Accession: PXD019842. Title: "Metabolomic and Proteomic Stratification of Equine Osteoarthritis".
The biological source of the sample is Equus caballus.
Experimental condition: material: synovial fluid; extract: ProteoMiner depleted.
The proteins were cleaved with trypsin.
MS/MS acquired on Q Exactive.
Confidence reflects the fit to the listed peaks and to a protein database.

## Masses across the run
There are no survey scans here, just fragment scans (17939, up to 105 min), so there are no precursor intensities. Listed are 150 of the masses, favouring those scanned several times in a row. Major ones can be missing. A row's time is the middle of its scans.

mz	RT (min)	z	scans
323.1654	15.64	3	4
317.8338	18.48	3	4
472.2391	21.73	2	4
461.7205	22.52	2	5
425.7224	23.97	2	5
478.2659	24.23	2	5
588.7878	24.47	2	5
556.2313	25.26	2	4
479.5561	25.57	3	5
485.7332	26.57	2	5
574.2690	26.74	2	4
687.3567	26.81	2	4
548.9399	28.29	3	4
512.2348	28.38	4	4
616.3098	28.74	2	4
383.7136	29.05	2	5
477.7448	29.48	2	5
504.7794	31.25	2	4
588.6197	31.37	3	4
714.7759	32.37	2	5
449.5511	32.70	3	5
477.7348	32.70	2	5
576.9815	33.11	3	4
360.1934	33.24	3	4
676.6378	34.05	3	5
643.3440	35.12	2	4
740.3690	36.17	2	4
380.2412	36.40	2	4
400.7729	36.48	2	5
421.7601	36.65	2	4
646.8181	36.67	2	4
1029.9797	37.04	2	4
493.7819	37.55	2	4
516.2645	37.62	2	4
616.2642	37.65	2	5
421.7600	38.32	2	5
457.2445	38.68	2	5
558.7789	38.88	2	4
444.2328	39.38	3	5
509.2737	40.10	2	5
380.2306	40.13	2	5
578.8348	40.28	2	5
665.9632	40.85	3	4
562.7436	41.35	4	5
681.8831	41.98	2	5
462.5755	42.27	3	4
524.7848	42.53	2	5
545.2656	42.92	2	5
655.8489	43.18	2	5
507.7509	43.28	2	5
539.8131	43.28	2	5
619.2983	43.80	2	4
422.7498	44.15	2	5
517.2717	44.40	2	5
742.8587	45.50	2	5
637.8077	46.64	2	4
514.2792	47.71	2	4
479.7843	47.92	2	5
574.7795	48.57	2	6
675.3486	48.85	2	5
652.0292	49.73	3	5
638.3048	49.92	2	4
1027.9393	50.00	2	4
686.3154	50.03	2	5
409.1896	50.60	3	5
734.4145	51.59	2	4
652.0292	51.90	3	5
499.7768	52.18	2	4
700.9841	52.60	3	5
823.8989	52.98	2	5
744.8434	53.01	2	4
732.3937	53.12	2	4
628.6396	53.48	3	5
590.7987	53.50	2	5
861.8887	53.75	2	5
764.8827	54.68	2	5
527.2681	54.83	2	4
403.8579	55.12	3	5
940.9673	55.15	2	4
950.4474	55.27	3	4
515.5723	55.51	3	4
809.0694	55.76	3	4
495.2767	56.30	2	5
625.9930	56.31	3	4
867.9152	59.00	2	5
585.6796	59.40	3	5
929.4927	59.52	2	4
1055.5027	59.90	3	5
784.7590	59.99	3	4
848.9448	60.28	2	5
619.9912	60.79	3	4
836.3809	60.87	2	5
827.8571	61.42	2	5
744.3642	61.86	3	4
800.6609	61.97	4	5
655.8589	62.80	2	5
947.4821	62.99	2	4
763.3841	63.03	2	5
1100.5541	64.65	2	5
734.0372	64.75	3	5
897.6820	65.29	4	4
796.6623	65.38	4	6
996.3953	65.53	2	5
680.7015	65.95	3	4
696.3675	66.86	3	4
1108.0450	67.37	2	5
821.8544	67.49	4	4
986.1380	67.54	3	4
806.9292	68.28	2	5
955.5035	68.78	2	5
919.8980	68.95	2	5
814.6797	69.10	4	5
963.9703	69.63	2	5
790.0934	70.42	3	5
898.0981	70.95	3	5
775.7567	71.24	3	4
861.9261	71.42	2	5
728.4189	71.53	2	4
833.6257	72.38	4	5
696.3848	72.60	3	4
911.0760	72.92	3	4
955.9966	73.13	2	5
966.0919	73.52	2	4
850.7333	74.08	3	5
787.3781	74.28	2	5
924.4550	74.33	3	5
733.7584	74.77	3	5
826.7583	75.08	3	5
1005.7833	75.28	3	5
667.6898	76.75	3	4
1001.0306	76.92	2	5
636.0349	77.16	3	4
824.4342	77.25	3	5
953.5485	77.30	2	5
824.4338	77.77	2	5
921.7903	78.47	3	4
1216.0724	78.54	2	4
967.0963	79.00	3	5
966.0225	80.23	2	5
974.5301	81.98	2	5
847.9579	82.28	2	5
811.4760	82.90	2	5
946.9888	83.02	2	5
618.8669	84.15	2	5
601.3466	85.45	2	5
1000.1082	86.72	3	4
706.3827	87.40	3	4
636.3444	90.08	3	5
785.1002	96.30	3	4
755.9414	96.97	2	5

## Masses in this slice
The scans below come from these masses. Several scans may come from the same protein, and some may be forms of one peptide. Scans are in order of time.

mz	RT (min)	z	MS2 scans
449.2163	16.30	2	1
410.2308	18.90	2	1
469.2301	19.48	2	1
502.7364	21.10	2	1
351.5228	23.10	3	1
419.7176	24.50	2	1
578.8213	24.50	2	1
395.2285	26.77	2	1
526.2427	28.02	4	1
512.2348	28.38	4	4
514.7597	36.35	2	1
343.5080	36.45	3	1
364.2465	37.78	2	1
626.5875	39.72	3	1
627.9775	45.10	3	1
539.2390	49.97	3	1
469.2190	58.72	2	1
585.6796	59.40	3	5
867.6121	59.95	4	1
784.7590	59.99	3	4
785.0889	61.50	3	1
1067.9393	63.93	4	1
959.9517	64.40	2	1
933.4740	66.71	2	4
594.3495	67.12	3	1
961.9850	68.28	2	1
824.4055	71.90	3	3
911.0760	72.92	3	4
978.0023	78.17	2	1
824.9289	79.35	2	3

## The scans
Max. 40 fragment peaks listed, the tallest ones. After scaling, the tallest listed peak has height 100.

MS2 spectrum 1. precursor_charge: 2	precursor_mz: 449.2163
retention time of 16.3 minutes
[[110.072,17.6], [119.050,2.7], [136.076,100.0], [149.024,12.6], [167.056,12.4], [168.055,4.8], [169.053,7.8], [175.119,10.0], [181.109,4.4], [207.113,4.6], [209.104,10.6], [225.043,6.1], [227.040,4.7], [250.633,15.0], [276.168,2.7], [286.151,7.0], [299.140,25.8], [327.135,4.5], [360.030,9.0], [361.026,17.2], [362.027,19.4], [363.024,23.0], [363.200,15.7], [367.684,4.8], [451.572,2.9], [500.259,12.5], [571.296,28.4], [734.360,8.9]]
Fragment assignments: 175.12 y1, 276.17 y2, 363.20 y3, 500.26 y4, 250.63 y4^2, 571.30 y5, 286.15 y5^2, 734.36 y6, 367.68 y6^2, 327.14 b2, 299.14 a2, 181.11 AH-28 internal, 209.10 AH internal, 110.07 imm. H, 136.08 imm. Y
Rank 1: YYAHSTR
ID confidence: 0.99
Not ruled out: nothing close
From: Complement factor H (CFH, F7E3H8)

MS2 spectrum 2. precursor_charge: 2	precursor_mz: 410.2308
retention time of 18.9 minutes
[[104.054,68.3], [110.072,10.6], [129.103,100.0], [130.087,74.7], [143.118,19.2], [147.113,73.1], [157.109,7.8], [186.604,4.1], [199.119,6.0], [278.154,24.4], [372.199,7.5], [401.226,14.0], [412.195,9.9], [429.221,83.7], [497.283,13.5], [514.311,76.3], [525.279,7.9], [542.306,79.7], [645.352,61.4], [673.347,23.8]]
Fragment assignments: 147.11 y1, 278.15 y2, 372.20 b3, 429.22 b4, 542.31 b5, 673.35 b6, 129.10 y1-18, 130.09 y1-17, 412.20 b4-17, 525.28 b5-17, 514.31 a5, 645.35 a6, 401.23 precursor-18^2, 104.05 imm. M
Rank 1: RSQGLMK
ID confidence: 0.98
Not ruled out: nothing close
From: Inter-alpha-trypsin inhibitor heavy chain 4 (ITIH4, A0A3Q2H3F6)

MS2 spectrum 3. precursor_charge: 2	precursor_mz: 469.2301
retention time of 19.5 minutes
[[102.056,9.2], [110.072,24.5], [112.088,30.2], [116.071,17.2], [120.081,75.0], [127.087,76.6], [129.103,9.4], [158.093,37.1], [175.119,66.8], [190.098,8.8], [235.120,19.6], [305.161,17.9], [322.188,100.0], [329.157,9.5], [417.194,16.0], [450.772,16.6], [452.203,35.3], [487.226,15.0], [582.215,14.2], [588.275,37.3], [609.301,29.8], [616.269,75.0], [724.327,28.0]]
Fragment assignments: 175.12 y1, 322.19 y2, 609.30 y5, 724.33 y6, 329.16 b2, 487.23 b4, 616.27 b5, 158.09 y1-17, 305.16 y2-17, 588.28 a5, 102.06 imm. E, 112.09 imm. R-17, 120.08 imm. F
Rank 1: (+57.02)-RDSAEFR
ID confidence: 0.85
Not ruled out: nothing close
From: Complement factor H (CFH, F7E3H8)

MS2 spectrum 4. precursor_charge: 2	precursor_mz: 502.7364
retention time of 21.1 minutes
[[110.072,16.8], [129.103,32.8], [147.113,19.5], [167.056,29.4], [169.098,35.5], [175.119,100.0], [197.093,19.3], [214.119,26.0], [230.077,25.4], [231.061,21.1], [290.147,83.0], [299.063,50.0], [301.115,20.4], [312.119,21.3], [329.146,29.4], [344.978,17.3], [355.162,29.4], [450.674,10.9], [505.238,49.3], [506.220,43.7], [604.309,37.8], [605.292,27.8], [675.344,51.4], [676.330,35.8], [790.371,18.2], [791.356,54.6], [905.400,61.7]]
Fragment assignments: 175.12 y1, 290.15 y2, 506.22 y4, 605.29 y5, 676.33 y6, 791.36 y7, 905.40 y8, 214.12 b2, 329.15 b3, 197.09 b2-17, 312.12 b3-17, 230.08 ND internal, 231.06 N(+0.98)D internal, 301.12 NDA internal
Rank 1: VNDAVTN(+0.98)DR
ID confidence: 0.98
Not ruled out: nothing close
From: Immmunoglobulin lambda light chain variable region (IGL, A0A0A1E4B1)

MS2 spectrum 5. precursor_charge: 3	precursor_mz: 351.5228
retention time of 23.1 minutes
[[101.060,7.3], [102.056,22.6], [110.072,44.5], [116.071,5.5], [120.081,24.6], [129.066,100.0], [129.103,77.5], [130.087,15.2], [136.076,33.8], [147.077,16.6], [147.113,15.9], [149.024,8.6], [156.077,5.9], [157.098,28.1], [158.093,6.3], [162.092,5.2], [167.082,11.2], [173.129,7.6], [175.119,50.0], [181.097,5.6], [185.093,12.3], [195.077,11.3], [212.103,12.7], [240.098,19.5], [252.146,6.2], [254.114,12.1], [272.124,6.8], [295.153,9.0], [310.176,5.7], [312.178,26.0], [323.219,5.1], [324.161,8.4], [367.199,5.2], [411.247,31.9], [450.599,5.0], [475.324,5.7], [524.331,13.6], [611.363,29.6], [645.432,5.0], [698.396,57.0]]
Fragment assignments: 175.12 y1, 312.18 y2, 411.25 y3, 524.33 y4, 611.36 y5, 698.40 y6, 158.09 y1-17, 295.15 y2-17, 240.10 b2-18, 102.06 a1, 254.11 PSS-18 internal, 272.12 PSS internal, 110.07 imm. H
Rank 1: EQPSSIVHR
ID confidence: 0.99
Not ruled out: nothing close
From: EGF-containing fibulin-like extracellular matrix protein 2 (EFEMP2, A0A5F5PL54)

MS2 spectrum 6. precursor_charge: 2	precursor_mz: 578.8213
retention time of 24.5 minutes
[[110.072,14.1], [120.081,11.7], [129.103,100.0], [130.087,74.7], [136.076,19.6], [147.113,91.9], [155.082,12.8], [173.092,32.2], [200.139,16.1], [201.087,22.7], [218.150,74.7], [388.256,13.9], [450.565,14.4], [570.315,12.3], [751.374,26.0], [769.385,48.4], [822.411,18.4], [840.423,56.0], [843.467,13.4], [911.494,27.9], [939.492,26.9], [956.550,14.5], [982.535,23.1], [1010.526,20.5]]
Fragment assignments: 147.11 y1, 218.15 y2, 388.26 y4, 843.47 y8, 956.55 y9, 201.09 b2, 769.39 b7, 840.42 b8, 939.49 b9, 1010.53 b10, 129.10 y1-18, 130.09 y1-17, 200.14 y2-18, 751.37 b7-18, 822.41 b8-18, 173.09 a2, 911.49 a9, 982.54 a10
Rank 1: Q(+0.98)AISRPDAVAK
ID confidence: 0.98
Not ruled out: nothing close
From: Ig mu chain C region (IGHM, A0A3Q2H908)

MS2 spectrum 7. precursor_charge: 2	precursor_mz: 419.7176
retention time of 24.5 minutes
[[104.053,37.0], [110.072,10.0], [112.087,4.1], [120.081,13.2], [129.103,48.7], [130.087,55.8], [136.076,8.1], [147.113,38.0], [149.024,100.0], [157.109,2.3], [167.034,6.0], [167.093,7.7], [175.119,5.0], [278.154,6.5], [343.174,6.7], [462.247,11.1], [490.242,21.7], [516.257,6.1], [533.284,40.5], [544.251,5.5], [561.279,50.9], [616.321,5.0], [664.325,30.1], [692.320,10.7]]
Fragment assignments: 147.11 y1, 278.15 y2, 343.17 b3, 490.24 b4, 561.28 b5, 692.32 b6, 129.10 y1-18, 130.09 y1-17, 544.25 b5-17, 462.25 a4, 533.28 a5, 664.33 a6, 104.05 imm. M, 112.09 imm. R-17, 120.08 imm. F
Rank 1: REGFAMK
ID confidence: 0.98
Not ruled out: nothing close
From: Alpha-2-macroglobulin (A2M, F6RI47)

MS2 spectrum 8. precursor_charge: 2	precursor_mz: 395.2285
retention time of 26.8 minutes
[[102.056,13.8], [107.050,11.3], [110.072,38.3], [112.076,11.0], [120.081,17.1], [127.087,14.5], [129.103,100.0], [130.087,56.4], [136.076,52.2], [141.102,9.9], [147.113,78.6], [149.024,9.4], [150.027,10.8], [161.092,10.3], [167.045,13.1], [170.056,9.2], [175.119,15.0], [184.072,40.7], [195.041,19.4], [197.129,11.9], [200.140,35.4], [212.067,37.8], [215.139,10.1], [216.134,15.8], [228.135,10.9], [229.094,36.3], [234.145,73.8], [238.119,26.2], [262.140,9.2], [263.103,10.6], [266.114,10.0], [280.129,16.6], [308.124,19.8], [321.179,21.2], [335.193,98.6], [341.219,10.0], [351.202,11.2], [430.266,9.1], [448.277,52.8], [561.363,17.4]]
Fragment assignments: 147.11 y1, 234.15 y2, 335.19 y3, 448.28 y4, 561.36 y5, 229.09 b2, 129.10 y1-18, 130.09 y1-17, 216.13 y2-18, 430.27 y4-18, 212.07 b2-17, 197.13 LT-18 internal, 200.14 NL-28 internal, 215.14 LT internal, 228.14 NL internal, 341.22 NLL internal
Rank 1: NNLLTSK
ID confidence: 0.99
Not ruled out: nothing close
From: Guanine deaminase (GDA, A0A9L0RZV4)

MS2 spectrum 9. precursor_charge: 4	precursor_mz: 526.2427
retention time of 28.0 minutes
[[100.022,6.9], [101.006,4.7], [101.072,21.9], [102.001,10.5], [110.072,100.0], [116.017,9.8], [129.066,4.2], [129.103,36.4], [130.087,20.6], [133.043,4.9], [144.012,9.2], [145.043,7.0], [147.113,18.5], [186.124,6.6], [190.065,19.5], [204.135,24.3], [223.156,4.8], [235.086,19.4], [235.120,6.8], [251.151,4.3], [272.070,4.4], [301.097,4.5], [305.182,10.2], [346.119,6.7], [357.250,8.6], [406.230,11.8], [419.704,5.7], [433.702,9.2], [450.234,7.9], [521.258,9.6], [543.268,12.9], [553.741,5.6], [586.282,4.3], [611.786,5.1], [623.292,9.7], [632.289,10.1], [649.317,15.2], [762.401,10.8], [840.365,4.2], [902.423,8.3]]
Fragment assignments: 147.11 y1, 204.14 y2, 305.18 y3, 406.23 y4, 521.26 y5, 649.32 y6, 762.40 y7, 450.23 y8^2, 543.27 y14^3, 586.28 y15^3, 346.12 b2, 129.10 y1-18, 130.09 y1-17, 186.12 y2-18, 632.29 y6-17, 190.07 a1, 223.16 HI-28 internal, 251.15 HI internal, 101.07 imm. Q, 110.07 imm. H, 133.04 imm. C(cam)
Rank 1: (+57.02)-C(+57.02)QEPC(+57.02)RDTVHIQDTTGK
ID confidence: 0.70
Not ruled out: nothing close
From: Fibrinogen gamma chain (FGG, F6W2Y1), if the peptide is right

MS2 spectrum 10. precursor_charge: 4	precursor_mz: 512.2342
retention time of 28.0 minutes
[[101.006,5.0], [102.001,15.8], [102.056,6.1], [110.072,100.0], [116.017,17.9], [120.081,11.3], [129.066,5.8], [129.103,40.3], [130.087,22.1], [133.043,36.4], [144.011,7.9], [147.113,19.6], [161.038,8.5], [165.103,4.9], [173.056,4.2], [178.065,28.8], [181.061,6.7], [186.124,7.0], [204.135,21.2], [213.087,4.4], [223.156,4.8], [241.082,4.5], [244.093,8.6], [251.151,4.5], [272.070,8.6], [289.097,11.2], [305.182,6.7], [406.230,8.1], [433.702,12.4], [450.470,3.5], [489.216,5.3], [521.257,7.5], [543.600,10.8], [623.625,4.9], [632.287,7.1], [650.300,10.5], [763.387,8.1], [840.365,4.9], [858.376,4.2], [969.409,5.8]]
Fragment assignments: 147.11 y1, 204.14 y2, 305.18 y3, 406.23 y4, 521.26 y5, 650.30 y6, 763.39 y7, 543.60 y14^3, 289.10 b2, 129.10 y1-18, 130.09 y1-17, 186.12 y2-18, 632.29 y6-18, 272.07 b2-17, 133.04 a1, 223.16 HI-28 internal, 251.15 HI internal, 102.06 imm. E, 110.07 imm. H
Rank 1: C(+57.02)QEPC(+57.02)RDTVHIQ(+0.98)DTTGK
ID confidence: 0.98
Not ruled out: nothing close
From: Fibrinogen gamma chain (FGG, F6W2Y1)

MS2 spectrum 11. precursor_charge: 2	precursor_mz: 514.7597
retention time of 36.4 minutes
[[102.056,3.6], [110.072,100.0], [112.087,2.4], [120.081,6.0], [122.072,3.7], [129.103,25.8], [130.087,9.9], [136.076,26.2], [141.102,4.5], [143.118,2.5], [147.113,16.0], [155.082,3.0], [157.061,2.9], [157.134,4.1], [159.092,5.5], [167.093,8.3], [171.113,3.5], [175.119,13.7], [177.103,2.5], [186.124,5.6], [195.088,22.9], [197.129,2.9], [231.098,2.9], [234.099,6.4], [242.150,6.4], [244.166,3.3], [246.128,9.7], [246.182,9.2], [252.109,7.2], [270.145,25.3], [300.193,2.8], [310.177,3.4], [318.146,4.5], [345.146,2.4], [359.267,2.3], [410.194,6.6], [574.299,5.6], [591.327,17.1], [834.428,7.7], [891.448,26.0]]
Fragment assignments: 175.12 y1, 591.33 y5, 834.43 y7, 891.45 y8, 195.09 b2, 252.11 b3, 574.30 y5-17, 234.10 b3-18, 167.09 a2, 155.08 PG internal, 318.15 PGY internal, 110.07 imm. H, 112.09 imm. R-17, 136.08 imm. Y, 159.09 imm. W
Rank 1: HGGWPGYVR
ID confidence: 0.99
Not ruled out: nothing close
From: Heat shock protein beta-1 (HSPB1, A0A3Q2GTN6)

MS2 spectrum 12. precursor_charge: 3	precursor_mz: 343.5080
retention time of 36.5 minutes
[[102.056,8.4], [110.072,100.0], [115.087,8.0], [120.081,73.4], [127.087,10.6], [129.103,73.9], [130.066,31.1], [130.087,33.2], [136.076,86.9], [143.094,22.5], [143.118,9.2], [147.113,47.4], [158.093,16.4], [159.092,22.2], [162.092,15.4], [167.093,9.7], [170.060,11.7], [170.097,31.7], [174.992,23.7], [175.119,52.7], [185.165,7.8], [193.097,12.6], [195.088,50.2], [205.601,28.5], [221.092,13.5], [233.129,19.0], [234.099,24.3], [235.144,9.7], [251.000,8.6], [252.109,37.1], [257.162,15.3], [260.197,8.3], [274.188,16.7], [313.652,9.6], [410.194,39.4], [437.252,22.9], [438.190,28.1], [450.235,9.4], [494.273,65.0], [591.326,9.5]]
The same neutral mass as scan 11, in a different charge state and at about the same time. Shared peaks include that scan's b2, b3, y1 and y5.
Fragment assignments: 175.12 y1, 274.19 y2, 437.25 y3, 494.27 y4, 591.33 y5, 195.09 b2, 252.11 b3, 438.19 b4, 158.09 y1-17, 257.16 y2-17, 234.10 b3-18, 167.09 a2, 410.19 a4, 193.10 GY-28 internal, 221.09 GY internal, 110.07 imm. H, 136.08 imm. Y, 159.09 imm. W
Rank 1: HGGWPGYVR
ID confidence: 0.99
Not ruled out: nothing close
From: Heat shock protein beta-1 (HSPB1, A0A3Q2GTN6)

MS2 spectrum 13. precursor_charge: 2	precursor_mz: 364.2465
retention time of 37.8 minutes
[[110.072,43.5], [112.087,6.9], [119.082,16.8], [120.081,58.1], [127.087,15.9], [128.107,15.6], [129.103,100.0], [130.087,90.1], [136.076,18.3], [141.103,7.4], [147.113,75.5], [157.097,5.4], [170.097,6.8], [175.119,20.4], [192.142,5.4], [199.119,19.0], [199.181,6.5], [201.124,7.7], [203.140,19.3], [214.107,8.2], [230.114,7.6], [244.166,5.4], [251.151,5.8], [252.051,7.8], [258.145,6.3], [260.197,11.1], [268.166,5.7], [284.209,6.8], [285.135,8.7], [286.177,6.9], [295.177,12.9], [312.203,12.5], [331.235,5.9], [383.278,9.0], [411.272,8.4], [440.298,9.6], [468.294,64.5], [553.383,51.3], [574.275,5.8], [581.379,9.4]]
Fragment assignments: 147.11 y1, 260.20 y2, 411.27 b4, 468.29 b5, 581.38 b6, 129.10 y1-18, 130.09 y1-17, 383.28 a4, 440.30 a5, 553.38 a6
Rank 1: KKPGGLK
ID confidence: 0.75
Not ruled out: nothing close
From: Kinesin-like protein 6 (A0A9L0SJW4), if the peptide is right

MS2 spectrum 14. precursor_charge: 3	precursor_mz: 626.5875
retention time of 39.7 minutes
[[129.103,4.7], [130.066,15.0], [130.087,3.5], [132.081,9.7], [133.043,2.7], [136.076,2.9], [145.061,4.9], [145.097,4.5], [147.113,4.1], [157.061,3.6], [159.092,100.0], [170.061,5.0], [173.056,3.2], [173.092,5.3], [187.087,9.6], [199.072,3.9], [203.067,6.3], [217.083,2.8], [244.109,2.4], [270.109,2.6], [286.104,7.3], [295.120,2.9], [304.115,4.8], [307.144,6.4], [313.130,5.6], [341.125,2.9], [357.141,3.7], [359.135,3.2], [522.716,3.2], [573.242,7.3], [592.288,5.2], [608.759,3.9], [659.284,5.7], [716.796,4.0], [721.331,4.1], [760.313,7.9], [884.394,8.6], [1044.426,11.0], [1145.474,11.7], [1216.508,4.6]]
Fragment assignments: 147.11 y1, 307.14 y2, 592.29 y4, 721.33 y5, 884.39 y6, 1044.43 y7, 522.72 y7^2, 1145.47 y8, 573.24 y8^2, 1216.51 y9, 608.76 y9^2, 659.28 y10^2, 716.80 y11^2, 760.31 y12^2, 173.06 b2, 359.14 b3, 129.10 y1-18, 130.09 y1-17, 341.13 b3-18, 145.06 a2, 145.10 TA-28 internal, 173.09 TA internal, 199.07 DT-18 internal, 203.07 SD internal, 217.08 DT internal, 244.11 GW internal, 286.10 SDT-18 internal, 304.12 SDT internal, 133.04 imm. C(cam), 136.08 imm. Y, 159.09 imm. W
Rank 1: DGWSDTATC(+57.02)YEREC(+57.02)K
ID confidence: 0.99
Not ruled out: nothing close
From: Complement factor H (CFH, F7E3H8)

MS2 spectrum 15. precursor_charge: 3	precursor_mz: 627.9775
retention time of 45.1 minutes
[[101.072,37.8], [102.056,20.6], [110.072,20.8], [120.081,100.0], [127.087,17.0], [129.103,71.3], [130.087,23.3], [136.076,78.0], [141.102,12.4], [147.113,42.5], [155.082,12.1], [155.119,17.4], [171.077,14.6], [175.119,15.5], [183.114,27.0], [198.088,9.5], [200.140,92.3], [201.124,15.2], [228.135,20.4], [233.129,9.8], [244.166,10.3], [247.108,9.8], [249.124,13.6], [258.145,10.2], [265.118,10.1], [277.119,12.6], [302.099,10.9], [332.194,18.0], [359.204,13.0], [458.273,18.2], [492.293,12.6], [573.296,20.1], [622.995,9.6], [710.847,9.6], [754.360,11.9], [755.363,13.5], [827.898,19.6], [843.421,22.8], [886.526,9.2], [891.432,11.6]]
Fragment assignments: 147.11 y1, 332.19 y3, 710.85 y13^2, 754.36 y14^2, 827.90 y15^2, 228.14 b2, 129.10 y1-18, 130.09 y1-17, 258.15 y2-17, 200.14 a2, 127.09 GP-28 internal, 155.08 GP internal, 302.10 EDG internal, 101.07 imm. Q, 102.06 imm. E, 120.08 imm. F, 136.08 imm. Y
Rank 1: NLFSVSYRGPANEDGQK
ID confidence: 0.90
Not ruled out: nothing close
From: Pregnancy zone protein (LOC100061763, F6REX3)

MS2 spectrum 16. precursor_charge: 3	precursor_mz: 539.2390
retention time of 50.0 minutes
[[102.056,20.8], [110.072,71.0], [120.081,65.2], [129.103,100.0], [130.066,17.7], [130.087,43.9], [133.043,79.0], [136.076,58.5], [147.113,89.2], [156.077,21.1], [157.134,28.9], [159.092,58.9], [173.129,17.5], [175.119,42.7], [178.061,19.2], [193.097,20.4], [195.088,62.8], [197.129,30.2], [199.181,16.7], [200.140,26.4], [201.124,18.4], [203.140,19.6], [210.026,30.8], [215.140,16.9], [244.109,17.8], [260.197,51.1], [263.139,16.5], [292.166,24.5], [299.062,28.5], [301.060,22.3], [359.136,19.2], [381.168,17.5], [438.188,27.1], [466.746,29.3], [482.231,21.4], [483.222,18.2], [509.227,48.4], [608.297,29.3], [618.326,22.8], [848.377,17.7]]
Fragment assignments: 147.11 y1, 260.20 y2, 618.33 y5, 848.38 y7, 195.09 b2, 381.17 b3, 438.19 b4, 509.23 b5, 608.30 b6, 129.10 y1-18, 130.09 y1-17, 359.14 DGW internal, 110.07 imm. H, 133.04 imm. C(cam), 159.09 imm. W
Rank 1: GHWGAVC(+57.02)DDGWDIK
ID confidence: 0.99
Not ruled out: nothing close
From: CD5 molecule like (CD5L, A0A9L0TP99)

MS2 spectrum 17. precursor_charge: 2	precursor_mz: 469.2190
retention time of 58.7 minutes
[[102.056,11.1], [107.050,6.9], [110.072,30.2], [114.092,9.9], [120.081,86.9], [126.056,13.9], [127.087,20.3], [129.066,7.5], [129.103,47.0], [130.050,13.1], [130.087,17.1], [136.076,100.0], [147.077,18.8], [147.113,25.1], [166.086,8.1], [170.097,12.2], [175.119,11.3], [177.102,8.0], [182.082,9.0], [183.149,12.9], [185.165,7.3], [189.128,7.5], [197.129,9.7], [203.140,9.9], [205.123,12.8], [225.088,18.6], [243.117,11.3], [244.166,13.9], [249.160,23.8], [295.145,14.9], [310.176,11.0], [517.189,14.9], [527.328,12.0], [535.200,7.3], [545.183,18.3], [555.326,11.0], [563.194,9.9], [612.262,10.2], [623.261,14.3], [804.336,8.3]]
Fragment assignments: none made
Rank 1: no reliable match

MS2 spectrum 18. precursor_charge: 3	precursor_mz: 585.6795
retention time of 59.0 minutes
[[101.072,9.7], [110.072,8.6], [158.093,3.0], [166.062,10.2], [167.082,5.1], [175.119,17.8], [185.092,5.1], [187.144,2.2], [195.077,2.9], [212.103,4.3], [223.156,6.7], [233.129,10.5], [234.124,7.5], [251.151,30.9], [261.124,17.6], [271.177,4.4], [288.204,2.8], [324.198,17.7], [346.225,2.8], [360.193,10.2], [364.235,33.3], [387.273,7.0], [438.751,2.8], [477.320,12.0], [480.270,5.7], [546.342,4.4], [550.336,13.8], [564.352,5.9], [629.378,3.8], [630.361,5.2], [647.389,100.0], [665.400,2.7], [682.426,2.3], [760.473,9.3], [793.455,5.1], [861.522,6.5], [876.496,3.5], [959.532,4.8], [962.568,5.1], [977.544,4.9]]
Fragment assignments: 175.12 y1, 288.20 y2, 387.27 y3, 550.34 y4, 647.39 y5, 324.20 y5^2, 760.47 y6, 861.52 y7, 962.57 y8, 251.15 b2, 364.24 b3, 477.32 b4, 564.35 b5, 665.40 b6, 793.46 b7, 158.09 y1-17, 271.18 y2-17, 630.36 y5-17, 346.23 b3-18, 546.34 b5-18, 876.50 b8-18, 438.75 b8-18^2, 977.54 b9-18, 223.16 a2, 233.13 PY-28 internal, 261.12 PY internal, 360.19 PYV internal, 101.07 imm. Q, 110.07 imm. H
Rank 1: IHLISTQTTIPYVLR
ID confidence: 0.99
Not ruled out: nothing close
From: Fibrinogen gamma chain (FGG, F6W2Y1)

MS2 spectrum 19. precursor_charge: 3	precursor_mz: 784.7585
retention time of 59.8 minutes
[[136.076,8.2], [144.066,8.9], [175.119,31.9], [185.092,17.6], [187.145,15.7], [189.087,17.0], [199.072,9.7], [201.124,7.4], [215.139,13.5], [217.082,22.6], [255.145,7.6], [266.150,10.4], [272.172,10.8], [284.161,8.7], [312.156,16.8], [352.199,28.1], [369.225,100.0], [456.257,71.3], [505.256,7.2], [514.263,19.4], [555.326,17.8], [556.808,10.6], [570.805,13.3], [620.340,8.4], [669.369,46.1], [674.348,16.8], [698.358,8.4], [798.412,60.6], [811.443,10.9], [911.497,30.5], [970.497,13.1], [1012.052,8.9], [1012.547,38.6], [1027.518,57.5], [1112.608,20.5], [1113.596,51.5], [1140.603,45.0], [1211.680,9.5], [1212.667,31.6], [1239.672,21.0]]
Fragment assignments: 175.12 y1, 272.17 y2, 369.23 y3, 456.26 y4, 555.33 y5, 669.37 y6, 798.41 y7, 911.50 y8, 1012.55 y9, 1113.60 y10, 1212.67 y11, 1012.05 y19^2, 217.08 b2, 674.35 b6, 970.50 b9, 1027.52 b10, 514.26 b10^2, 1140.60 b11, 570.81 b11^2, 1239.67 b12, 620.34 b12^2, 255.15 y2-17, 352.20 y3-17, 199.07 b2-18, 312.16 b3-18, 505.26 b10-18^2, 189.09 a2, 1112.61 a11, 1211.68 a12, 185.09 SP internal, 187.15 TL-28 internal, 201.12 VT internal, 215.14 TL internal, 266.15 VSP-18 internal, 284.16 VSP internal
Rank 1: DTLTSRPAQGIVTTLENVSPPR
ID confidence: 0.99
Not ruled out: nothing close
From: Fibronectin (FN1, Q28377)

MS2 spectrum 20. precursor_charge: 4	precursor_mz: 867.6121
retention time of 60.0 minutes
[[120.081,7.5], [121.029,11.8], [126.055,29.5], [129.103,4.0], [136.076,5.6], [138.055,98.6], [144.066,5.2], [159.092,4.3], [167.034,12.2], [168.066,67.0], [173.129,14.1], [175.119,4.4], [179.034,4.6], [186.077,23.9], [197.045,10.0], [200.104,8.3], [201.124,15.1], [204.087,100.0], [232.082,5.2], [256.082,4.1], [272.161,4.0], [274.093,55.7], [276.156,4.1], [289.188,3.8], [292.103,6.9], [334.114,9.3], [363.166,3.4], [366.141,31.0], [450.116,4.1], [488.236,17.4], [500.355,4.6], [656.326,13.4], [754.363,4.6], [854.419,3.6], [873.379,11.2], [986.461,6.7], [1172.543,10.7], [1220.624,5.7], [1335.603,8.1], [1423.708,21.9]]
Fragment assignments: none made
Rank 1: unidentified
Seems to contain ions of: SIAQYWLGC(+57.02)PAPDEK [z=2] - 201.12 b2, 272.16 b3, 276.16 y2, 488.24 y4, 656.33 y6, 873.38 y8, 986.46 y9, 1172.54 y10, 1335.60 y11

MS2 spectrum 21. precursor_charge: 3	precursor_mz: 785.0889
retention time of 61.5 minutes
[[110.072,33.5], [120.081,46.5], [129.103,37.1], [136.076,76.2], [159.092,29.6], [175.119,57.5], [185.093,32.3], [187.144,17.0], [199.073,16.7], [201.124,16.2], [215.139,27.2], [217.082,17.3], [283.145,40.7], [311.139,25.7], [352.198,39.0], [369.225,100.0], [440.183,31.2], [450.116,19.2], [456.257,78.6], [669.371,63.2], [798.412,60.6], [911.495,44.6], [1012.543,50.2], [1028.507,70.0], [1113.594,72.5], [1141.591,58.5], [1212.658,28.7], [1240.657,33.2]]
Against scan 19, the neutral mass is about 0.99 Da heavier. Shared peaks include that scan's y3, y4, y6, y7, y8, y9, y10 and y11. Shifted by that mass: that scan's b10 to 1028.51, b11 to 1141.59, b12 to 1240.66.
Fragment assignments: 175.12 y1, 369.23 y3, 456.26 y4, 669.37 y6, 798.41 y7, 911.50 y8, 1012.54 y9, 1113.59 y10, 1212.66 y11, 217.08 b2, 1028.51 b10, 1141.59 b11, 1240.66 b12, 352.20 y3-17, 199.07 b2-18, 185.09 SP internal, 187.14 TL-28 internal, 201.12 VT internal, 215.14 TL internal
Rank 1: DTLTSRPAQ(+0.98)GIVTTLENVSPPR
ID confidence: 0.75
Not ruled out: DTLTSR(+0.98)PAQGIVTTLENVSPPR (0.15)
From: Fibronectin (FN1, Q28377)

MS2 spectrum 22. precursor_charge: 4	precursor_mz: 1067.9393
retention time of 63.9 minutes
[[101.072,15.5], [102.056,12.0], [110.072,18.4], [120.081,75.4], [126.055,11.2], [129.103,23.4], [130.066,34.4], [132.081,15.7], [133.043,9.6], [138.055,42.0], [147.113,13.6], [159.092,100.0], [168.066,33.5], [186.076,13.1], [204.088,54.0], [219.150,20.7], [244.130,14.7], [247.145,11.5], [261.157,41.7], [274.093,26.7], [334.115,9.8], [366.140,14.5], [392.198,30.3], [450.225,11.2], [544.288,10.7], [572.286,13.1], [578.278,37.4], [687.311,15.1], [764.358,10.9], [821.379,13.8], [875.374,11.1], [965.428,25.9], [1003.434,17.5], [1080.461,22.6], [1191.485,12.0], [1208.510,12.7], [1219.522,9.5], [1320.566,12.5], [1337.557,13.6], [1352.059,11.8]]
Fragment assignments: 147.11 y1, 261.16 y2, 392.20 y3, 578.28 y4, 764.36 y5, 821.38 y6, 965.43 y8, 1080.46 y9, 1208.51 y10, 1337.56 y11, 247.15 b2, 572.29 b5, 687.31 b6, 875.37 b8, 1003.43 b9, 129.10 y1-18, 244.13 y2-17, 1191.49 y10-17, 1219.52 b11-18, 1320.57 b12-18, 219.15 a2, 544.29 a5, 101.07 imm. Q, 102.06 imm. E, 110.07 imm. H, 120.08 imm. F, 133.04 imm. C(cam), 159.09 imm. W
Rank 1: VFTSHN(+0.98)GMQFSTWDNDNDRFEGNC(+57.02)AEQDGSGWWMNK
ID confidence: 0.85
Not ruled out: nothing close
From: Fibrinogen gamma chain (FGG, F6W2Y1)

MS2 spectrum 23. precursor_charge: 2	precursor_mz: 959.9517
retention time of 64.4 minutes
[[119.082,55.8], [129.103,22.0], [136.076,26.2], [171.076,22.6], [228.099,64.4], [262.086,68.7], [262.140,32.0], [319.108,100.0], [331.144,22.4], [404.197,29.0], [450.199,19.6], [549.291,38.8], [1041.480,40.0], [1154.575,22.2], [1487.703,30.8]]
Fragment assignments: 262.14 y2, 549.29 y5, 1041.48 y9, 1154.58 y10, 1487.70 y13, 262.09 b2, 319.11 b3, 129.10 y1-18, 331.14 C(+57.02)GI internal, 136.08 imm. Y
Rank 1: TC(+57.02)GIADFLSNYQTSVDK
ID confidence: 0.90
Not ruled out: nothing close
From: Fibrinogen gamma chain (FGG, F6W2Y1)

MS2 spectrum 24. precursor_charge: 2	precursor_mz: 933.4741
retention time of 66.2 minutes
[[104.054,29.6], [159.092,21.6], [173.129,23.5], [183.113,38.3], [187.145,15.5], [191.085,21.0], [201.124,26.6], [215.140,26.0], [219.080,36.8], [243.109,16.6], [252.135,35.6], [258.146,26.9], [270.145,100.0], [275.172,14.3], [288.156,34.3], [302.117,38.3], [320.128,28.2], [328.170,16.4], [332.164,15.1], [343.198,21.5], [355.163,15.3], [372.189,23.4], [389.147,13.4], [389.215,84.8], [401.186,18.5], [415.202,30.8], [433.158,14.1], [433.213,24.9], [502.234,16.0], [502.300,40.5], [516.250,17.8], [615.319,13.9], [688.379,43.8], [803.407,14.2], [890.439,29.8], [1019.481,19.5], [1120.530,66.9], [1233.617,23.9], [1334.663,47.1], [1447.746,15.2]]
Fragment assignments: 275.17 y2, 389.22 y3, 502.30 y4, 688.38 y5, 803.41 y6, 890.44 y7, 1019.48 y8, 1120.53 y9, 1233.62 y10, 1334.66 y11, 1447.75 y12, 201.12 b2, 288.16 b3, 258.15 y2-17, 372.19 y3-17, 183.11 b2-18, 270.15 b3-18, 401.19 b4-18, 615.32 b6-18, 173.13 a2, 187.15 LT-28 internal, 191.09 SM-28 internal, 215.14 LT internal, 219.08 SM internal, 243.11 NQ internal, 302.12 TSM-18 internal, 320.13 TSM internal, 332.16 SML internal, 389.15 SDW internal, 415.20 DWL internal, 433.16 TESD internal, 433.21 TSML internal, 502.23 SDWL internal, 104.05 imm. M, 159.09 imm. W
Rank 1: VTSMLTITESDWLNQK
ID confidence: 0.99
Not ruled out: nothing close
From: Ig mu chain C region (IGHM, A0A3Q2H908)

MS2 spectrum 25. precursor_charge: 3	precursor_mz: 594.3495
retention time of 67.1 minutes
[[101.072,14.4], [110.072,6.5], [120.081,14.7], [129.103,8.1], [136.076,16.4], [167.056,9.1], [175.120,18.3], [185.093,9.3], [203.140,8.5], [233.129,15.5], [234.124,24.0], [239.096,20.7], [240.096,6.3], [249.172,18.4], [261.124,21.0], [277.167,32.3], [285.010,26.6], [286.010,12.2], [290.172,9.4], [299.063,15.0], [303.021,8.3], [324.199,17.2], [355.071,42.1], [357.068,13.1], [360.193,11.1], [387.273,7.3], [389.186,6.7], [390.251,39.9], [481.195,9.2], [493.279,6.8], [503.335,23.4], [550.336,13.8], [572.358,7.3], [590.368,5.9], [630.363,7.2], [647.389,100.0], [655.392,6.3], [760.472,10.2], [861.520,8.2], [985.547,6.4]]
Relative to scan 18, this peptide measures about 26.01 Da heavier. Shared peaks include scan 18's y1, y3, y4, y5, y5^2, y6 and y7. Moved by the same mass: scan 18's b2 to 277.17, b3 to 390.25, b4 to 503.34, b5 to 590.37.
Fragment assignments: 175.12 y1, 387.27 y3, 550.34 y4, 647.39 y5, 324.20 y5^2, 760.47 y6, 861.52 y7, 277.17 b2, 390.25 b3, 503.34 b4, 590.37 b5, 630.36 y5-17, 572.36 b5-18, 249.17 a2, 233.13 PY-28 internal, 261.12 PY internal, 360.19 PYV internal, 101.07 imm. Q, 110.07 imm. H, 136.08 imm. Y
Rank 1: (+26.02)-IHLISTQTTIPYVLR
ID confidence: 0.90
Not ruled out: nothing close
From: Fibrinogen gamma chain (FGG, F6W2Y1)

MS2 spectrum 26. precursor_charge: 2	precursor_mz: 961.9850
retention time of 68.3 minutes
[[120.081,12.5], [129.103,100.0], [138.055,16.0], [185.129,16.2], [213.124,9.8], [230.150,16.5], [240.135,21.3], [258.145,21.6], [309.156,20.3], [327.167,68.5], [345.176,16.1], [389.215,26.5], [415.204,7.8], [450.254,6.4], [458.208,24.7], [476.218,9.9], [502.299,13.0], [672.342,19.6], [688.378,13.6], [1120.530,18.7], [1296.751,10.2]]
Fragment assignments: 389.22 y3, 502.30 y4, 688.38 y5, 1120.53 y9, 258.15 b2, 345.18 b3, 476.22 b4, 240.14 b2-18, 327.17 b3-18, 458.21 b4-18, 672.34 b6-18, 129.10 a1, 230.15 a2
Rank 1: (+57.02)-VTSMLTITESDWLNQK
ID confidence: 0.40
Not ruled out: nothing close
From: Ig mu chain C region (IGHM, A0A3Q2H908), if the peptide is right

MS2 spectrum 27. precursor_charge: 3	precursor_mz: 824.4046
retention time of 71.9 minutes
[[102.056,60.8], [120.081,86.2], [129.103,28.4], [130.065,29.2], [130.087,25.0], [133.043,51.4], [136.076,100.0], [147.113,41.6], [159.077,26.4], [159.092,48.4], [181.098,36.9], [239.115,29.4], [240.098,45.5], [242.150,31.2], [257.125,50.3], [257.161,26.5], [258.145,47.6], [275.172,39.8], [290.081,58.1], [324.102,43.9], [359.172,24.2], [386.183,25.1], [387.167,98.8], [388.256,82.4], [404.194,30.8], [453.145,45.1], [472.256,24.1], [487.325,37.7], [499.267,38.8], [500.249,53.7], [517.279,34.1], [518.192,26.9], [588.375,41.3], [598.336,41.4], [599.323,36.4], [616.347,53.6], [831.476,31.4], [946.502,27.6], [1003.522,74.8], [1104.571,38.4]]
Fragment assignments: 147.11 y1, 275.17 y2, 388.26 y3, 487.33 y4, 588.38 y5, 831.48 y7, 946.50 y8, 1003.52 y9, 1104.57 y10, 257.13 b2, 404.19 b3, 517.28 b4, 616.35 b5, 129.10 y1-18, 130.09 y1-17, 257.16 y2-18, 258.15 y2-17, 239.12 b2-18, 240.10 b2-17, 386.18 b3-18, 387.17 b3-17, 499.27 b4-18, 500.25 b4-17, 598.34 b5-18, 599.32 b5-17, 159.08 TG internal, 242.15 LQ internal, 290.08 C(+57.02)E internal, 324.10 YC(+57.02) internal, 453.15 YC(+57.02)E internal, 518.19 C(+57.02)EID internal, 102.06 imm. E, 120.08 imm. F, 133.04 imm. C(cam), 136.08 imm. Y, 159.09 imm. W
Rank 1: QQFLVYC(+57.02)EIDATGN(+0.98)GWTVLQK
ID confidence: 0.99
Not ruled out: nothing close
From: Fibrinogen gamma chain (FGG, F6W2Y1)

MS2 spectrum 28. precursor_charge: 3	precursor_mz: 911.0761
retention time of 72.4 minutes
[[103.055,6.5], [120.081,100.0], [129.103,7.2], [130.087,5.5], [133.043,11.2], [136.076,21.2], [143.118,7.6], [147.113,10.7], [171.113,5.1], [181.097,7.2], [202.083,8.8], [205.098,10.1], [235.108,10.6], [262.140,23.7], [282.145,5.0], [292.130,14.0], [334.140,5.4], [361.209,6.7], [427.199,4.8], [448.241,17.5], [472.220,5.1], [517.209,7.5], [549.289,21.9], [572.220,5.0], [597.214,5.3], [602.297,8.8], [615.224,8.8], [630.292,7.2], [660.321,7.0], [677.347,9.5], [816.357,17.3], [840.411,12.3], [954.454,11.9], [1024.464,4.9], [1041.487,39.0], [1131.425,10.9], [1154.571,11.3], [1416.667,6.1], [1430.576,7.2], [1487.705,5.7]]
Relative to scan 23, the neutral mass is about 812.32 Da heavier. Recurring here: that scan's y2, y5, y9, y10 and y13. Shifted by that mass: that scan's b3 to 1131.43 (b10 here).
Fragment assignments: 147.11 y1, 262.14 y2, 361.21 y3, 448.24 y4, 549.29 y5, 677.35 y6, 840.41 y7, 954.45 y8, 1041.49 y9, 1154.57 y10, 1416.67 y12, 1487.71 y13, 205.10 b2, 292.13 b3, 615.22 b5, 1131.43 b10, 1430.58 b13, 129.10 y1-18, 130.09 y1-17, 660.32 y6-17, 1024.46 y9-17, 597.21 b5-18, 143.12 GI-28 internal, 171.11 GI internal, 202.08 SN internal, 334.14 ADF internal, 517.21 PTTC(+57.02)G internal, 630.29 PTTC(+57.02)GI internal, 120.08 imm. F, 133.04 imm. C(cam), 136.08 imm. Y
Rank 1: FGSYC(+57.02)PTTC(+57.02)GIADFLSNYQTSVDK
ID confidence: 0.99
Not ruled out: nothing close
From: Fibrinogen gamma chain (FGG, F6W2Y1)

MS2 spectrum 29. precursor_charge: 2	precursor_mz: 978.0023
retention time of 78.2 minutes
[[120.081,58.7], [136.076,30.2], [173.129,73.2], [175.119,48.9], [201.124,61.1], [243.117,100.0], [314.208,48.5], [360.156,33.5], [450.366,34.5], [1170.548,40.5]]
Fragment assignments: none made
Rank 1: unassigned

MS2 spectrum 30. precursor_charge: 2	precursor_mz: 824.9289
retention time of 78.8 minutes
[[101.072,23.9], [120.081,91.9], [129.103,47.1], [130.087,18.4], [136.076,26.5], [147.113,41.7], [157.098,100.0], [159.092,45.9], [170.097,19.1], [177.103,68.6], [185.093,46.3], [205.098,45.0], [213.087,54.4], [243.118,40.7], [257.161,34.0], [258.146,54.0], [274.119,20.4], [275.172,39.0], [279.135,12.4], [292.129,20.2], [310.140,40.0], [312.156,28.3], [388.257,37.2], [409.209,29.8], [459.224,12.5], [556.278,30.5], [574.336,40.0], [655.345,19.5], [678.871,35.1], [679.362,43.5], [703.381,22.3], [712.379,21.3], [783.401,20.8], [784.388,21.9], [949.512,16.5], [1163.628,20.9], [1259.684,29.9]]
Fragment assignments: 147.11 y1, 275.17 y2, 388.26 y3, 574.34 y4, 703.38 y5, 949.51 y7, 679.36 y11^2, 205.10 b2, 292.13 b3, 129.10 y1-18, 130.09 y1-17, 257.16 y2-18, 258.15 y2-17, 274.12 b3-18, 177.10 a2, 157.10 SP-28 internal, 185.09 SP internal, 213.09 PD internal, 310.14 PPD internal, 312.16 PDV internal, 409.21 PPDV internal, 459.22 PDVF internal, 556.28 PPDVF internal, 655.35 PPDVFV internal, 101.07 imm. Q, 120.08 imm. F, 159.09 imm. W
Rank 1: GFSPPDVFVQ(+0.98)WLQK
ID confidence: 0.98
Not ruled out: nothing close
From: Ig mu chain C region (IGHM, A0A3Q2H908)

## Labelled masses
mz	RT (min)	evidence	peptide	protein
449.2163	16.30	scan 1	YYAHSTR	CFH
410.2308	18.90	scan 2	RSQGLMK	ITIH4
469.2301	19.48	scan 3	(+57.02)-RDSAEFR	CFH
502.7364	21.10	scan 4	VNDAVTN(+0.98)DR	IGL
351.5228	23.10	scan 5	EQPSSIVHR	EFEMP2
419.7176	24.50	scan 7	REGFAMK	A2M
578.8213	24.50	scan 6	Q(+0.98)AISRPDAVAK	IGHM
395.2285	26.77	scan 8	NNLLTSK	GDA
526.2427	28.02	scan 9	(+57.02)-C(+57.02)QEPC(+57.02)RDTVHIQDTTGK (uncertain)	FGG, if the peptide is right
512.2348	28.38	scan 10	C(+57.02)QEPC(+57.02)RDTVHIQ(+0.98)DTTGK	FGG
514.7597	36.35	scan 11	HGGWPGYVR	HSPB1
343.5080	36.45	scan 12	HGGWPGYVR	HSPB1
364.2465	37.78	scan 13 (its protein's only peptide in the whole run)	KKPGGLK (uncertain)	Kinesin-like protein 6 (A0A9L0SJW4), if the peptide is right (rests on one peptide)
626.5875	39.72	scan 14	DGWSDTATC(+57.02)YEREC(+57.02)K	CFH
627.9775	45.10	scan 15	NLFSVSYRGPANEDGQK	Pregnancy zone protein (F6REX3)
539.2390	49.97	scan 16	GHWGAVC(+57.02)DDGWDIK	CD5L
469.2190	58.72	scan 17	not assigned	-
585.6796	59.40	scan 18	IHLISTQTTIPYVLR	FGG
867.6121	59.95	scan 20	not assigned	-
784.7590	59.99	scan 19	DTLTSRPAQGIVTTLENVSPPR	FN1
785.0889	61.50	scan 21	DTLTSRPAQ(+0.98)GIVTTLENVSPPR (site uncertain)	FN1
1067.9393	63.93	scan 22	VFTSHN(+0.98)GMQFSTWDNDNDRFEGNC(+57.02)AEQDGSGWWMNK	FGG
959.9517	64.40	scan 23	TC(+57.02)GIADFLSNYQTSVDK	FGG
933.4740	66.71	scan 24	VTSMLTITESDWLNQK	IGHM
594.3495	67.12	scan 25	(+26.02)-IHLISTQTTIPYVLR	FGG
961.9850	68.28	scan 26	(+57.02)-VTSMLTITESDWLNQK (only a guess)	IGHM, if the peptide is right
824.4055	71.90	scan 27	QQFLVYC(+57.02)EIDATGN(+0.98)GWTVLQK	FGG
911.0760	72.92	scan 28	FGSYC(+57.02)PTTC(+57.02)GIADFLSNYQTSVDK	FGG
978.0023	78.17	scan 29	not assigned	-
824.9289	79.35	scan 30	GFSPPDVFVQ(+0.98)WLQK	IGHM

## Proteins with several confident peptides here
- Scans 1, 3 and 14: 3 peptides of Complement factor H (CFH, F7E3H8). These scans cover residues 564-578, 904-910 and 1164-1170 of its 1192 residues.
- Scans 6, 24 and 30: 3 peptides of Ig mu chain C region (IGHM, A0A3Q2H908). These scans cover residues 305-320, 443-453 and 482-495 of its 601 residues. Scan 26 may belong here too.
- Scans 10, 18, 22, 23, 25, 27 and 28: 6 peptides of Fibrinogen gamma chain (FGG, F6W2Y1). These scans cover residues 41-64, 161-177, 209-229, 266-280 and 336-371 of its 444 residues. Scan 9 may belong here too.